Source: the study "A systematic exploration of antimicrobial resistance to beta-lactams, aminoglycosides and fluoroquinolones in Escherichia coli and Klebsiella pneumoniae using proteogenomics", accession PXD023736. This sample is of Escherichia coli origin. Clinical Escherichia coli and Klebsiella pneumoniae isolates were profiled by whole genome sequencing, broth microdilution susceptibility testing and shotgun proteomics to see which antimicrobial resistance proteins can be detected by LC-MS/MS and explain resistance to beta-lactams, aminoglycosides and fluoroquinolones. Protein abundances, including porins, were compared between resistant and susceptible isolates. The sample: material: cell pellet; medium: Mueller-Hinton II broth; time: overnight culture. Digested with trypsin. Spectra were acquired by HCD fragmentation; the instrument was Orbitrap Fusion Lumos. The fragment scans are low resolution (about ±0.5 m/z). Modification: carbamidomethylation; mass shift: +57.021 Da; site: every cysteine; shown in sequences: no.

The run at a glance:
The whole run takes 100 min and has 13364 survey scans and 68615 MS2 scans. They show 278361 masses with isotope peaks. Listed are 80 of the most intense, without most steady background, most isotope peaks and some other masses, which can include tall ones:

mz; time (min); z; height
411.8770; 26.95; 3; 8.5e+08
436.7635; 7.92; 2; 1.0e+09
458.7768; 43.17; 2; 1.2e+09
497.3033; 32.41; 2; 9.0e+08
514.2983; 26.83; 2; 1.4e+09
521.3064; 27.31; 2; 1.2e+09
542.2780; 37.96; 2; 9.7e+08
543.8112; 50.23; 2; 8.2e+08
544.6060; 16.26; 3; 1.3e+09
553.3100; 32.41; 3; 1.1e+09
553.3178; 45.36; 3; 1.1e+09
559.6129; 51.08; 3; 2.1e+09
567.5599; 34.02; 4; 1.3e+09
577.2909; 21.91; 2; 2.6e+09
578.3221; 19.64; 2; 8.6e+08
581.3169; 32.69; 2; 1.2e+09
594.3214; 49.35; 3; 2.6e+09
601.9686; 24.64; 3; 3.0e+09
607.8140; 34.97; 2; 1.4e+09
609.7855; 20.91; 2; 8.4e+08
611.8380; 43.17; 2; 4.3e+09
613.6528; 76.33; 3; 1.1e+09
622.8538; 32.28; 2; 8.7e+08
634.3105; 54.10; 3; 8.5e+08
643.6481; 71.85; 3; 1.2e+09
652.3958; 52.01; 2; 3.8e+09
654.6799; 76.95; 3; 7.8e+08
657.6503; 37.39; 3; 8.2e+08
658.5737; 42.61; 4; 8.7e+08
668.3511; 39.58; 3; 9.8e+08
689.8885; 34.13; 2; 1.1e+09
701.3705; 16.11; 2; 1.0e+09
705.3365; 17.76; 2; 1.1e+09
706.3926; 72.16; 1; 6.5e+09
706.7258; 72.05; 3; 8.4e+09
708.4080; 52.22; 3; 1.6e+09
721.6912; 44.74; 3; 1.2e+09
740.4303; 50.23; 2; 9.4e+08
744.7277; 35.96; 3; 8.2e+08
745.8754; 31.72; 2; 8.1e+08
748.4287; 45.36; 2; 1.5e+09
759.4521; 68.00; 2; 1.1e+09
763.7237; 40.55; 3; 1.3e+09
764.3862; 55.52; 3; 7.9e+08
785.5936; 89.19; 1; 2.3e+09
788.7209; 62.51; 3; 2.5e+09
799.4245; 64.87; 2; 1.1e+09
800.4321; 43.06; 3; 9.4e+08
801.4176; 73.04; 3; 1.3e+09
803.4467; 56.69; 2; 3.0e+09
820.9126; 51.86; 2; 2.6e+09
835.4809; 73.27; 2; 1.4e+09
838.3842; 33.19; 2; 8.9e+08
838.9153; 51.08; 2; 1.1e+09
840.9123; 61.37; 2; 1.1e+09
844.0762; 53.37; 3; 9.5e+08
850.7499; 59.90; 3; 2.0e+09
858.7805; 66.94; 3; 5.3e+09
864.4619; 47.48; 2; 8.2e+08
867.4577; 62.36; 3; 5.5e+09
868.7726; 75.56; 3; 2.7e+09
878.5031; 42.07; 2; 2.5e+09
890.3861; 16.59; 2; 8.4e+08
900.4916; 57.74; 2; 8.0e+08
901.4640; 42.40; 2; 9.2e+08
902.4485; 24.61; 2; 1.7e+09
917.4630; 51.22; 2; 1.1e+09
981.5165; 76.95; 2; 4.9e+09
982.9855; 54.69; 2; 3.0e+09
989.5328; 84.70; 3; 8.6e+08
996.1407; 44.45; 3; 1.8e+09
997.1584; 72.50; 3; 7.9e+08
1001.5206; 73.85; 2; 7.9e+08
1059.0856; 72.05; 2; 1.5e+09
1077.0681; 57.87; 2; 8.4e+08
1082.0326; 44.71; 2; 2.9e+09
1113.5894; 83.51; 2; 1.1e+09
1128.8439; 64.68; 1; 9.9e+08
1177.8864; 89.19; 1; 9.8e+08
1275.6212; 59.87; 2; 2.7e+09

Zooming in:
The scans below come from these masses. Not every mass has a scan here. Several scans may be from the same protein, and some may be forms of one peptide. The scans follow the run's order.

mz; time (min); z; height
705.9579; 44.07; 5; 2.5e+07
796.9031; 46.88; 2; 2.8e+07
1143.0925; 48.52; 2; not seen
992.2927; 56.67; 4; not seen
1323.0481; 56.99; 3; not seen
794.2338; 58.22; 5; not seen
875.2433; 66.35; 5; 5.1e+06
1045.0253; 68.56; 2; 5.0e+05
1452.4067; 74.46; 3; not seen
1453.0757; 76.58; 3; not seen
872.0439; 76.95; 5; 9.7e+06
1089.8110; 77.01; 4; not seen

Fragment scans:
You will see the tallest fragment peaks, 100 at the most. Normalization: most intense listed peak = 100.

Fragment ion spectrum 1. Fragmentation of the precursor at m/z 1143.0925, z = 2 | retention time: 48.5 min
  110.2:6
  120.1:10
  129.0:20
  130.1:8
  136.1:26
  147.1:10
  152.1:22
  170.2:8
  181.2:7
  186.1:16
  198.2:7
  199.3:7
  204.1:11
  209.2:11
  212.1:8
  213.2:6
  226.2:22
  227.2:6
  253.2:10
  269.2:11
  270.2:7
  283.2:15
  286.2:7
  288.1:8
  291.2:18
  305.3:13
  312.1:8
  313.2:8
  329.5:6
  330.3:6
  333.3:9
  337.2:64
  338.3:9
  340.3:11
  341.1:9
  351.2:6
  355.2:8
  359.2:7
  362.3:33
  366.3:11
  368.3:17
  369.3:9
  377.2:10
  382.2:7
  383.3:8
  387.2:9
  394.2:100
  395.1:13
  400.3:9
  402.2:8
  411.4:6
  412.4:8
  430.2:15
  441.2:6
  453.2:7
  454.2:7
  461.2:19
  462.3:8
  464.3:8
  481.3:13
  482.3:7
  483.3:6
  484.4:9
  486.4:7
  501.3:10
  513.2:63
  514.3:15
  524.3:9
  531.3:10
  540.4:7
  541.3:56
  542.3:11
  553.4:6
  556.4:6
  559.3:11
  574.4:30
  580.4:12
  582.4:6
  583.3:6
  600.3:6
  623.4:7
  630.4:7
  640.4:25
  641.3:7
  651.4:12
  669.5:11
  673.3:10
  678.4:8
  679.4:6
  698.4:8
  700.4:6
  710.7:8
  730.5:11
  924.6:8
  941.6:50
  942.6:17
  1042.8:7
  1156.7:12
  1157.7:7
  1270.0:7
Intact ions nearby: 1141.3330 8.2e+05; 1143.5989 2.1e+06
Top candidate: EPQGFVADATINTPNGVLVASGK (confidence 0.99)
From: Ribosome-associated factor Y (yfiA, P0AD51)
Peak labels:
394.2,b4-H2O
337.2,b3-H2O
541.3,b5-H2O
941.6,y10
362.3,y4
574.4,y6
640.4,b6-H2O
461.2,y5
291.2,y3
942.6,y10 M+1
186.1,y2-H2O
1156.7,y12
559.3,b5
204.1,y2
209.2,b2-H2O
730.5,y8
531.3,a5
147.1,y1
120.1,immonium F
412.4,b4
924.6,y10-NH3
462.3,y5 M+1
355.2,b3
1042.8,y11
1157.7,y12 M+1
630.4,a6
556.4,y6-H2O

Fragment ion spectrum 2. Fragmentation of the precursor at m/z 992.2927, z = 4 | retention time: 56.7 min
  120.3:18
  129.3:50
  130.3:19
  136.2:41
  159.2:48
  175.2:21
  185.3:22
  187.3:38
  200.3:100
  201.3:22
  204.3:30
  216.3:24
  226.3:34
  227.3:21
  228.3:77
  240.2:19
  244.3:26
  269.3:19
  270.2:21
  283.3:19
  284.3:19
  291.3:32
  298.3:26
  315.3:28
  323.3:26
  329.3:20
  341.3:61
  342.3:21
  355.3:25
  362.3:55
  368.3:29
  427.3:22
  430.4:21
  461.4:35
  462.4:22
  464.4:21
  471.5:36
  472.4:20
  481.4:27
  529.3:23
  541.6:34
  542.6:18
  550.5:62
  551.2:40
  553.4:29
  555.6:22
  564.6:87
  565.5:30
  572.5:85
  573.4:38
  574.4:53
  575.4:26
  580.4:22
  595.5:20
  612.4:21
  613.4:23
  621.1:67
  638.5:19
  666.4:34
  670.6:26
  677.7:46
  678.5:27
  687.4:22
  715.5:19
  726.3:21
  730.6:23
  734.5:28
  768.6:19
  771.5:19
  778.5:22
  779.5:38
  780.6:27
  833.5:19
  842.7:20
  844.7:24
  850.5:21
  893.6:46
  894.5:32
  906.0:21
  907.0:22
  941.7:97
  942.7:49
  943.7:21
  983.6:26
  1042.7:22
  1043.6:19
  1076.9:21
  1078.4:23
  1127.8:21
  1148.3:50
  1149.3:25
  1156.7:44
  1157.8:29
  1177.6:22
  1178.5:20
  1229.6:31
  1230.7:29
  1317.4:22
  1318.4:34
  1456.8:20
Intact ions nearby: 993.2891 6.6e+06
Relative to scan 1, this peptide measures about 1680.97 Da heavier. The peaks in common include that scan's y3, y4, y5, y6, y8, y10, y11 and y12.
Top candidate: WQTHLINPHIILSKEPQGFVADATINTPNGVLVASGK (confidence 0.90)
From: Ribosome-associated factor Y (yfiA, P0AD51)
Peak labels:
941.7,y10
564.6,b9^2+
621.1,b10^2+
362.3,y4
574.4,y6
129.3,y1-H2O
942.7,y10 M+1
159.2,immonium W
677.7,b11^2+
893.6,b7
1156.7,y12
779.5,b6
471.5,y10^2+
461.4,y5
666.4,b5
894.5,b7 M+1
291.3,y3
204.3,y2
553.4,b4
1157.8,y12 M+1
315.3,b2
575.4,y6 M+1
844.7,y9
730.6,y8
1042.7,y11
906.0,b15^2+
1127.8,b9
1043.6,y11 M+1
638.5,a5
120.3,immonium F

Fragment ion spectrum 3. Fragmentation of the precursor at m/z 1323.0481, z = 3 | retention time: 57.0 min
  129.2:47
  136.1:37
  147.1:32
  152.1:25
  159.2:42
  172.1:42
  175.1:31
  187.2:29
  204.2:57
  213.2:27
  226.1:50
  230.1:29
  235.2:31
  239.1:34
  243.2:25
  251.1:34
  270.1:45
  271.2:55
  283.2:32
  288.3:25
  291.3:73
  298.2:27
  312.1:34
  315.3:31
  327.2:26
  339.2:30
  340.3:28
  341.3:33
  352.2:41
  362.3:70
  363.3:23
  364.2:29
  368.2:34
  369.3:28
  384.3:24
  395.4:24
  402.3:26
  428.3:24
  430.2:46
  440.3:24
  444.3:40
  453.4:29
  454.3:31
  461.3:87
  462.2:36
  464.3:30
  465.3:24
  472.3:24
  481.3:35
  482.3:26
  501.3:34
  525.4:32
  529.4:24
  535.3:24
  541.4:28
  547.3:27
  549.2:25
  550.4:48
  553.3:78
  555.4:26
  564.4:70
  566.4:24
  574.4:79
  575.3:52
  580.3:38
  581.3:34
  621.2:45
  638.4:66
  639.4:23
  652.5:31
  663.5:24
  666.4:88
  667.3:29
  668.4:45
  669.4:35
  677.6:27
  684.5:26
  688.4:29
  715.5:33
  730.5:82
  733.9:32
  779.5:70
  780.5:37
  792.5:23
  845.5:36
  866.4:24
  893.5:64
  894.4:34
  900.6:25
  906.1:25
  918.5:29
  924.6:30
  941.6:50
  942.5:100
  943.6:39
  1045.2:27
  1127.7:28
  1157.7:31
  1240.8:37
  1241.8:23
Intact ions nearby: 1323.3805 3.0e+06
Relative to scan 2, this peptide measures about 0.98 Da heavier. Recurring here: that scan's b11^2+, b15^2+, y2, y3, y4, y5, y6 and y8.
Top candidate: WQTHLINPHIILSKEPQGFVADATINTPN[Deamidated]GVLVASGK (confidence 0.80); WQTHLINPHIILSKEPQGFVADATINTPNGVLVASGK with an M+1 precursor (confidence 0.10)
A deamidated peptide is hard to tell from a heavier isotope of the unmodified one.
From: Ribosome-associated factor Y (yfiA, P0AD51)
Peak labels for the leading candidate:
942.5,y10
666.4,b5
461.3,y5
730.5,y8
574.4,y6
553.3,b4
291.3,y3
779.5,b6 or y16^2+
362.3,y4
564.4,b9^2+
893.5,b7
204.2,y2
159.2,immonium W
943.6,y10 M+1
1240.8,b10
462.2,y5 M+1
845.5,y9
894.4,b7 M+1
147.1,y1
733.9,b12^2+
1157.7,y12
187.2,y2-NH3
667.3,b5 M+1
1127.7,b9
677.6,b11^2+
298.2,b2-NH3
906.1,b15^2+
866.4,b23^3+ or y26-H2O^3+
535.3,b4-H2O
1241.8,b10 M+1
363.3,y4 M+1

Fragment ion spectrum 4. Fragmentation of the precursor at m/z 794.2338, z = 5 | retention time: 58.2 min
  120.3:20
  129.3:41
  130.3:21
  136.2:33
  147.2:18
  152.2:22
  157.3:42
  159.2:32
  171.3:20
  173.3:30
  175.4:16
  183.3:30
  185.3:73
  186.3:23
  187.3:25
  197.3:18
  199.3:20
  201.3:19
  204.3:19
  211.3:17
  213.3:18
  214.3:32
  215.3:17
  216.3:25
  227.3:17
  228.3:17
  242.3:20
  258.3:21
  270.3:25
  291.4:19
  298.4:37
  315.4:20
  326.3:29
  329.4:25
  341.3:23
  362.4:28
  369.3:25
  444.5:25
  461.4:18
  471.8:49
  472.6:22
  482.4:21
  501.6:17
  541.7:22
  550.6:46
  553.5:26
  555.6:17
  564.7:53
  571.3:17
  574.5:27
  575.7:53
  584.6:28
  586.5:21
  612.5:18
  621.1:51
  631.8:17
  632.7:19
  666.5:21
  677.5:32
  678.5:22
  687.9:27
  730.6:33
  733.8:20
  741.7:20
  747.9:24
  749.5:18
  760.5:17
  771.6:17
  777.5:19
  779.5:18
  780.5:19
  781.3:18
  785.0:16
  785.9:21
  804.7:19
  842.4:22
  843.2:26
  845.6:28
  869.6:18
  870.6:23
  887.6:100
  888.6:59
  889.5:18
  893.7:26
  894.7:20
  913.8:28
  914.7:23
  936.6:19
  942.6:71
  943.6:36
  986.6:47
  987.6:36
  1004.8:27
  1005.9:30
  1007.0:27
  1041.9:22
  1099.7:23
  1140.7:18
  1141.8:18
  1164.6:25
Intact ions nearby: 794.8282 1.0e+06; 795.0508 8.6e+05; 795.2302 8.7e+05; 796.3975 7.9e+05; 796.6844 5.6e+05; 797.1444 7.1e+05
Relative to scan 2, this peptide measures about 0.99 Da heavier. The peaks in common include that scan's b10^2+, b11^2+, y2, y3, y4, y5, y6 and y8.
Top candidate: WQTHLINPHIILSKEPQGFVADATINTPN[Deamidated]GVLVASGK (confidence 0.90)
From: Ribosome-associated factor Y (yfiA, P0AD51)
Peak labels:
942.6,y10
564.7,b9^2+
621.1,b10^2+
129.3,y1-H2O
943.6,y10 M+1
730.6,y8
159.2,immonium W
677.5,b11^2+
362.4,y4
845.6,y9
574.5,y6
553.5,b4
893.7,b7
666.5,b5
315.4,b2
120.3,immonium F
777.5,b13^2+
204.3,y2
291.4,y3
461.4,y5
779.5,b6
1140.7,y12-NH3
147.2,y1

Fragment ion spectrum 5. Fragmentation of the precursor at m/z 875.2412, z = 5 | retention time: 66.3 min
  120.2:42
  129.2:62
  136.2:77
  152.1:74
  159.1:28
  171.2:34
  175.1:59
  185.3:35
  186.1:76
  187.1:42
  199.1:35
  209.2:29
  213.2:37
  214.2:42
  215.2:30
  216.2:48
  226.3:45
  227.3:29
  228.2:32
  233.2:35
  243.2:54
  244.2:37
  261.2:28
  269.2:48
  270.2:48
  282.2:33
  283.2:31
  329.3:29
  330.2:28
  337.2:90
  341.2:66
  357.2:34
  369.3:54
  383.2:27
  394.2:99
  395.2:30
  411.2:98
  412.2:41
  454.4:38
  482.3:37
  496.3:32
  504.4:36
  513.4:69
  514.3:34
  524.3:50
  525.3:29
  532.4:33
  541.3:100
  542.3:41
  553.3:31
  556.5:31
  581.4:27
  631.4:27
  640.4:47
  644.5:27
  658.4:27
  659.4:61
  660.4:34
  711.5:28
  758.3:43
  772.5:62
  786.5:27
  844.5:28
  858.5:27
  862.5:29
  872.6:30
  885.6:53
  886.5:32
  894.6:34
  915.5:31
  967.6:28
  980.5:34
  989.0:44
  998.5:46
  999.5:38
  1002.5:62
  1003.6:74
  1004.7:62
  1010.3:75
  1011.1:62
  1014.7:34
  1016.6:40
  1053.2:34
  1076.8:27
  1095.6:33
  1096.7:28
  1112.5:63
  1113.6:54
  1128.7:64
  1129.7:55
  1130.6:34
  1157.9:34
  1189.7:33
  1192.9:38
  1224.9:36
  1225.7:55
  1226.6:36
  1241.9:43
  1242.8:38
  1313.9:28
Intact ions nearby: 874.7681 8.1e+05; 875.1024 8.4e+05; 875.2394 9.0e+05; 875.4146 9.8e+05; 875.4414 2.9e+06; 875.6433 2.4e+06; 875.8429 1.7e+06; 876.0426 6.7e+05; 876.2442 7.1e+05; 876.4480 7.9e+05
Top candidate: EPQGFVADATINTPNGVLVASGKHEDM[Oxidation]YTAIN[Deamidated]ELINKLER (confidence 0.60); EPQGFVADATINTPN[Deamidated]GVLVASGKHEDM[Oxidation]YTAINELINKLER (confidence 0.20)
The doubt is over which residue is modified.
From: Ribosome-associated factor Y (yfiA, P0AD51), if the peptide is right
Peak labels for the leading candidate:
136.2,immonium Y
772.5,y6
659.4,y5
175.1,y1
885.6,y7
120.2,immonium F
1016.6,b10
199.1,a2
660.4,y5 M+1
1014.7,y8
1189.7,y20^2+
886.5,y7 M+1
915.5,b9
209.2,y3^2+ or b2-H2O
844.5,b8
1313.9,y11
658.4,b6

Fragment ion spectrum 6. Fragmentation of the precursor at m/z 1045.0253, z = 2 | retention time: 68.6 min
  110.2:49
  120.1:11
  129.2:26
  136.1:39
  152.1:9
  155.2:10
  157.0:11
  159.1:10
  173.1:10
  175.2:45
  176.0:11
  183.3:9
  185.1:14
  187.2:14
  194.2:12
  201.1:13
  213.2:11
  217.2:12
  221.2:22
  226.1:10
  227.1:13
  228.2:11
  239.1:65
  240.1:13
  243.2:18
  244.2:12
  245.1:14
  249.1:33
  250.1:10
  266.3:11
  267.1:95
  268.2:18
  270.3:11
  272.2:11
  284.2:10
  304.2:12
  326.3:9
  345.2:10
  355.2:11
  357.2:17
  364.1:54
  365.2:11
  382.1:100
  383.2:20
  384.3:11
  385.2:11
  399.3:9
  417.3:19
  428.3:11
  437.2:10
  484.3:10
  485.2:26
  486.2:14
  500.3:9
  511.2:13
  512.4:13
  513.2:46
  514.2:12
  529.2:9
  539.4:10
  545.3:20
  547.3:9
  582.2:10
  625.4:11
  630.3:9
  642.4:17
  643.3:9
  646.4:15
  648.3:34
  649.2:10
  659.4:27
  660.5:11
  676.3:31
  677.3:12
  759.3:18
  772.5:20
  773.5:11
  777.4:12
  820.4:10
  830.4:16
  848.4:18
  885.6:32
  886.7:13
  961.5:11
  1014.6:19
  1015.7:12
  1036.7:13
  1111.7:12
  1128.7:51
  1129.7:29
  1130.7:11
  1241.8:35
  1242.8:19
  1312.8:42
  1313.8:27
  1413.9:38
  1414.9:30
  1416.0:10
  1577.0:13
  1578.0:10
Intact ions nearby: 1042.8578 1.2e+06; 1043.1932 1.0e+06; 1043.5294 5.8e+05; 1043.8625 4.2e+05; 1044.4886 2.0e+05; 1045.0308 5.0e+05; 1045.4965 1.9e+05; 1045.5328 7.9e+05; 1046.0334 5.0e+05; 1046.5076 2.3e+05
Top candidate: HEDMYTAINELINKLER (confidence 0.99)
From: Ribosome-associated factor Y (yfiA, P0AD51)
Peak labels:
382.1,b3
267.1,b2
239.1,a2
364.1,b3-H2O
1128.7,y9
513.2,b4
175.2,y1
1312.8,y11
136.1,immonium Y
1413.9,y12
1241.8,y10
648.3,a5
249.1,b2-H2O
885.6,y7
676.3,b5
1414.9,y12 M+1
1129.7,y9 M+1
1313.8,y11 M+1
659.4,y5
485.2,a4
772.5,y6
545.3,y4
383.2,b3 M+1
417.3,y3
1242.8,y10 M+1
1014.6,y8
759.3,b6-H2O
848.4,b7
642.4,y5-NH3
830.4,b7-H2O
886.7,y7 M+1
1577.0,y13
514.2,b4 M+1
1111.7,y9-NH3
777.4,b6
677.3,b5 M+1
304.2,y2
1015.7,y8 M+1
773.5,y6 M+1
365.2,b3-H2O M+1
660.5,y5 M+1
961.5,b8
1578.0,y13 M+1
820.4,a7
399.3,y3-H2O
643.3,y5-NH3 M+1

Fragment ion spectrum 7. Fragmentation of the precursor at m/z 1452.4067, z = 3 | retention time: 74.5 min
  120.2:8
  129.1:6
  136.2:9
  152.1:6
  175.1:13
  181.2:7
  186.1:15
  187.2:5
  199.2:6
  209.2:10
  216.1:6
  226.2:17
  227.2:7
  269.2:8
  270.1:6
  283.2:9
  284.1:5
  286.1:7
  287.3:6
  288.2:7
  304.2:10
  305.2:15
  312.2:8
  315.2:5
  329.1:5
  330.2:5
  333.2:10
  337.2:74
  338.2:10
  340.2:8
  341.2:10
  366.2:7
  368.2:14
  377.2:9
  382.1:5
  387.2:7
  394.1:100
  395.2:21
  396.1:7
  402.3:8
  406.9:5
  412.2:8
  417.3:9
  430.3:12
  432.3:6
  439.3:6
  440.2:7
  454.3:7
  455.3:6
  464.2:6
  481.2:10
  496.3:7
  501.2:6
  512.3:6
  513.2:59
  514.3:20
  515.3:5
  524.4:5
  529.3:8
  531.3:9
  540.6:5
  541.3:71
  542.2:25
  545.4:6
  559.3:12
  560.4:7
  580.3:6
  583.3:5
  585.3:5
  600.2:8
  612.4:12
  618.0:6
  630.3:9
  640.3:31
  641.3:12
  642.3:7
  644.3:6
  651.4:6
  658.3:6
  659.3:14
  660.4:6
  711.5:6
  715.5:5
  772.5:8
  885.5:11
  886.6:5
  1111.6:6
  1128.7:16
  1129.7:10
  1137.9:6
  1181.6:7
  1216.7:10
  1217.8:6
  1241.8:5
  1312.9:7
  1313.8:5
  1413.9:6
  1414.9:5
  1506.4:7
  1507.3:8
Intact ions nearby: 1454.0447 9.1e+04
Relative to scan 6, this peptide measures about 2266.16 Da heavier. Recurring here: that scan's y4, y5, y6, y7, y9, y10, y11 and y12.
Top candidate: EPQGFVADATINTPNGVLVASGKHEDMYTAINELINKLER (confidence 0.98)
From: Ribosome-associated factor Y (yfiA, P0AD51)
Peak labels:
394.1,b4-H2O
337.2,b3-H2O
541.3,b5-H2O
640.3,b6-H2O
1128.7,y9
659.3,y5
175.1,y1
559.3,b5
885.5,y7
1129.7,y9 M+1
1216.7,y21^2+
209.2,y3^2+ or b2-H2O
304.2,y2
531.3,a5
136.2,immonium Y
417.3,y3
772.5,y6
120.2,immonium F
412.2,b4
1312.9,y11
1506.4,y27^2+
286.1,y2-H2O
199.2,a2
658.3,b6
545.4,y4
711.5,b7-H2O
660.4,y5 M+1
1413.9,y12
886.6,y7 M+1
1414.9,y12 M+1
1241.8,y10
1313.8,y11 M+1

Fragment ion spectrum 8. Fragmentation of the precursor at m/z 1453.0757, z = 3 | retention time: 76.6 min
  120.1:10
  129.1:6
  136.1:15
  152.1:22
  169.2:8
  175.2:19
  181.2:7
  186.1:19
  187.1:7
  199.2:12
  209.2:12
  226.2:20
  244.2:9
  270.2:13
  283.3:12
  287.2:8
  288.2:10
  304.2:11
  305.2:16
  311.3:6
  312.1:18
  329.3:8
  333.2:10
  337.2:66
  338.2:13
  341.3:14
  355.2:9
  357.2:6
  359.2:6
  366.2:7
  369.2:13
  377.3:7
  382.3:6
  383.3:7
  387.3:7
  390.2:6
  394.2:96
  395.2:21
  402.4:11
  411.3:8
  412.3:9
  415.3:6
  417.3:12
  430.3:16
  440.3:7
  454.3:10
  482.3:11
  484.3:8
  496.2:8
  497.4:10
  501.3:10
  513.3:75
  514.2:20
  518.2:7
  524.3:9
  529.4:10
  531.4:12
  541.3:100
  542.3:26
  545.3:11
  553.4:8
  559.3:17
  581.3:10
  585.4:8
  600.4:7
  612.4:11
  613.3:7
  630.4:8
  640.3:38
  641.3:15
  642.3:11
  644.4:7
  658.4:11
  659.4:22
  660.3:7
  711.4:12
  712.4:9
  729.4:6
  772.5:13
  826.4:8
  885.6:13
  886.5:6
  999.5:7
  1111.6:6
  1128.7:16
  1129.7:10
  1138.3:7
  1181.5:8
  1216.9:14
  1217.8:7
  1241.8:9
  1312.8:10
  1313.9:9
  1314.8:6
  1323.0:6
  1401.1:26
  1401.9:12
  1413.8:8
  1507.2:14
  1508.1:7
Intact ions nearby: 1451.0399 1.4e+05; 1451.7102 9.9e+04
Top candidate: EPQGFVADATINTPN[Deamidated]GVLVASGKHEDMYTAINELINKLER with an M+1 precursor (confidence 0.50); EPQGFVADATINTPNGVLVASGKHEDMYTAINELINKLER with an M+2 precursor (confidence 0.40)
A deamidated peptide is hard to tell from a heavier isotope of the unmodified one.
From: Ribosome-associated factor Y (yfiA, P0AD51)
Peak labels for the leading candidate:
541.3,b5-H2O
394.2,b4-H2O
337.2,b3-H2O
640.3,b6-H2O
1401.1,y25^2+
659.4,y5
175.2,y1
559.3,b5
1128.7,y9
641.3,b6-H2O M+1
136.1,immonium Y
1216.9,y21^2+
1507.2,y27^2+
885.6,y7
772.5,y6
199.2,a2
711.4,b7-H2O
417.3,y3
209.2,y3^2+ or b2-H2O
304.2,y2
658.4,b6
545.3,y4
120.1,immonium F
1129.7,y9 M+1
1312.8,y11
412.3,b4
1241.8,y10
355.2,b3
1313.9,y11 M+1
1413.8,y12
287.2,y2-NH3
630.4,a6
826.4,b8-H2O
660.3,y5 M+1
999.5,b10-NH3
886.5,y7 M+1
729.4,b7
1323.0,y23^2+

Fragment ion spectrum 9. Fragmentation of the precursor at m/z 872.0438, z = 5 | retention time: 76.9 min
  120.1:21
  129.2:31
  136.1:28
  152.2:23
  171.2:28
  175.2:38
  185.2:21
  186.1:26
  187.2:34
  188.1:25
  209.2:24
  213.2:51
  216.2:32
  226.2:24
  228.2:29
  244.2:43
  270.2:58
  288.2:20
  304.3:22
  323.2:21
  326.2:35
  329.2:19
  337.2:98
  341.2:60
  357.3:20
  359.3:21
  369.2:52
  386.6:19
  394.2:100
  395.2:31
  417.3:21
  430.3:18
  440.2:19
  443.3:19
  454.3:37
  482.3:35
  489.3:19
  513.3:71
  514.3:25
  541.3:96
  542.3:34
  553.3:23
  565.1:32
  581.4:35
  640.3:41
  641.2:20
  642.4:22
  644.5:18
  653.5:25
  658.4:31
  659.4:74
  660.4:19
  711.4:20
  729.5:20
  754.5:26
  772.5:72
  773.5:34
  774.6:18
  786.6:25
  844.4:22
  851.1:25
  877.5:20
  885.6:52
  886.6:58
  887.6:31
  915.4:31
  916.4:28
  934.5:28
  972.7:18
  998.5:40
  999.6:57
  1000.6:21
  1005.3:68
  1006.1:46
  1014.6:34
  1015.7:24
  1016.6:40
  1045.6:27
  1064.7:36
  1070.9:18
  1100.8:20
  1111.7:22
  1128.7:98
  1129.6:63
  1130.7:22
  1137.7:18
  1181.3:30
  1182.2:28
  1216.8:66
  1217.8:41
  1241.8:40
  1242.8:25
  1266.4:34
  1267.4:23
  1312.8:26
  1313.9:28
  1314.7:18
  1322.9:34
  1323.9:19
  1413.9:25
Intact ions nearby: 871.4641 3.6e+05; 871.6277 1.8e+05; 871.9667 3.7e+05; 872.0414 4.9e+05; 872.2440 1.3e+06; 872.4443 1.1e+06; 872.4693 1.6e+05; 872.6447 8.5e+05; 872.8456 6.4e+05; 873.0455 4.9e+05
Relative to scan 7, the neutral mass is about 0.98 Da heavier. Shared peaks include that scan's y5, y6, y7, y9, y10, y11, y12 and y21^2+.
Top candidate: EPQGFVADATINTPN[Deamidated]GVLVASGKHEDMYTAINELINKLER (confidence 0.65); EPQGFVADATIN[Deamidated]TPNGVLVASGKHEDMYTAINELINKLER (confidence 0.10); EPQGFVADATINTPNGVLVASGKHEDMYTAINELINKLER with an M+1 precursor (confidence 0.10)
From: Ribosome-associated factor Y (yfiA, P0AD51)
Peak labels for the leading candidate:
394.2,b4-H2O
1128.7,y9
337.2,b3-H2O
541.3,b5-H2O
659.4,y5
772.5,y6
1005.3,y27^3+
1216.8,y21^2+
885.6,y7
998.5,b20^2+ or b10-H2O
1016.6,b10
1241.8,y10
175.2,y1
773.5,y6 M+1
1266.4,y22^2+
542.3,b5-H2O M+1
1322.9,y23^2+
1014.6,y8
565.1,y9^2+
395.2,b4-H2O M+1
915.4,b9
658.4,b6
1181.3,y20^2+
136.1,immonium Y
934.5,y25^3+
1312.8,y11
1242.8,y10 M+1
1413.9,y12
1015.7,y8 M+1
209.2,b2-H2O or y3^2+
642.4,y5-NH3
844.4,b8
1111.7,b11-H2O or y9-NH3
304.3,y2
120.1,immonium F
417.3,y3
711.4,b7-H2O
729.5,b7
443.3,y7^2+
660.4,y5 M+1
972.7,y26^3+
1137.7,y19^2+

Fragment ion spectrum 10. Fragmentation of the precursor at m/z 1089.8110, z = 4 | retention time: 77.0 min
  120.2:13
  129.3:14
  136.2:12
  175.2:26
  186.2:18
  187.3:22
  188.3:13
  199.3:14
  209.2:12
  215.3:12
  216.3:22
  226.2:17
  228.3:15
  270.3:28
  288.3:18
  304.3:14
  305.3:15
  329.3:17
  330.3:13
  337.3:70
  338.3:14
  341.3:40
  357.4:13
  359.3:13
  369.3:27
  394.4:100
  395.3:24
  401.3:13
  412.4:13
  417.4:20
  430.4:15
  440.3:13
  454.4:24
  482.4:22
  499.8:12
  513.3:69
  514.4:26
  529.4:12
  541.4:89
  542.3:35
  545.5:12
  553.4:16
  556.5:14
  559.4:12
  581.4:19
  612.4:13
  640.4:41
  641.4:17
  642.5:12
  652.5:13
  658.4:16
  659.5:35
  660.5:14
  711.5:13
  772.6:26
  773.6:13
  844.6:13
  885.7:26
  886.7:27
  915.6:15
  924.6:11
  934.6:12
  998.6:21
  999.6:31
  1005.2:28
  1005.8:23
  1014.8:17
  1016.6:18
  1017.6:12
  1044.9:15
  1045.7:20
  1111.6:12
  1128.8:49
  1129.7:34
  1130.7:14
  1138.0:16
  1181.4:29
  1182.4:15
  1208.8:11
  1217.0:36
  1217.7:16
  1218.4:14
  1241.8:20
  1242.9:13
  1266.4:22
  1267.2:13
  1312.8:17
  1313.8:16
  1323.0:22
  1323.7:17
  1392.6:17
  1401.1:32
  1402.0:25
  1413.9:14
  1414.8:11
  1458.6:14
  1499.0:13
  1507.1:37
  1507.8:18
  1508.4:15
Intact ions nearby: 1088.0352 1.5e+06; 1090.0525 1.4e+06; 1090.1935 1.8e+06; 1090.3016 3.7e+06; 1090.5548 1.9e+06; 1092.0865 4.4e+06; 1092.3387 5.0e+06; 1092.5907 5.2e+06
Top candidate: EPQGFVADATINTPNGVLVASGKHEDMYTAINELINKLER with an M+1 precursor (confidence 0.30); EPQGFVADATINTPNGVLVASGKHEDMYTAIN[Deamidated]ELINKLER (confidence 0.30); EPQGFVADATINTPN[Deamidated]GVLVASGKHEDMYTAINELINKLER (confidence 0.15)
From: Ribosome-associated factor Y (yfiA, P0AD51), if the peptide is right
Peak labels for the leading candidate:
394.4,b4-H2O
541.4,b5-H2O
337.3,b3-H2O
1128.8,y9
640.4,b6-H2O
1217.0,y21^2+
542.3,b5-H2O M+1
659.5,y5
1401.1,y25^2+
1181.4,y20^2+
772.6,y6
175.2,y1
885.7,y7
395.3,b4-H2O M+1
1266.4,y22^2+
1323.0,y23^2+
1241.8,y10
417.4,y3
1016.6,b10
1312.8,y11
1014.8,y8
658.4,b6
1313.8,y11 M+1
915.6,b9 or y24^3+
199.3,a2
1413.9,y12
660.5,y5 M+1
304.3,y2
1242.9,y10 M+1
412.4,b4
120.2,immonium F
711.5,b7-H2O
773.6,y6 M+1
844.6,b8 or y22^3+
136.2,immonium Y
559.4,b5
209.2,y3^2+ or b2-H2O
1017.6,b10 M+1
545.5,y4
1111.6,b11-H2O or y9-NH3
1414.8,y12 M+1

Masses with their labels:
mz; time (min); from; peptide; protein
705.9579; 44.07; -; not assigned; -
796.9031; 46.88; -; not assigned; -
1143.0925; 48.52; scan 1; EPQGFVADATINTPNGVLVASGK; yfiA
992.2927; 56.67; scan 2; WQTHLINPHIILSKEPQGFVADATINTPNGVLVASGK; yfiA
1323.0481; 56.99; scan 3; WQTHLINPHIILSKEPQGFVADATINTPN[Deamidated]GVLVASGK (uncertain); yfiA
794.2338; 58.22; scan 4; WQTHLINPHIILSKEPQGFVADATINTPN[Deamidated]GVLVASGK; yfiA
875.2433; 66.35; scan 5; EPQGFVADATINTPNGVLVASGKHEDM[Oxidation]YTAIN[Deamidated]ELINKLER (uncertain); yfiA, if the peptide is right
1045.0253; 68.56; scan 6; HEDMYTAINELINKLER; yfiA
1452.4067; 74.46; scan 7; EPQGFVADATINTPNGVLVASGKHEDMYTAINELINKLER; yfiA
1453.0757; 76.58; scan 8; EPQGFVADATINTPN[Deamidated]GVLVASGKHEDMYTAINELINKLER with an M+1 precursor (uncertain); yfiA
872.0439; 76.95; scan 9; EPQGFVADATINTPN[Deamidated]GVLVASGKHEDMYTAINELINKLER (modification uncertain); yfiA
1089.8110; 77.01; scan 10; EPQGFVADATINTPNGVLVASGKHEDMYTAINELINKLER with an M+1 precursor (only a guess); yfiA, if the peptide is right

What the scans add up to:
- Scans 1, 2, 3, 4, 6, 7, 8 and 9: 4 peptides of Ribosome-associated factor Y (yfiA, P0AD51). These scans cover residues 30-83 of its 113 residues. Scans 5 and 10 may belong here too.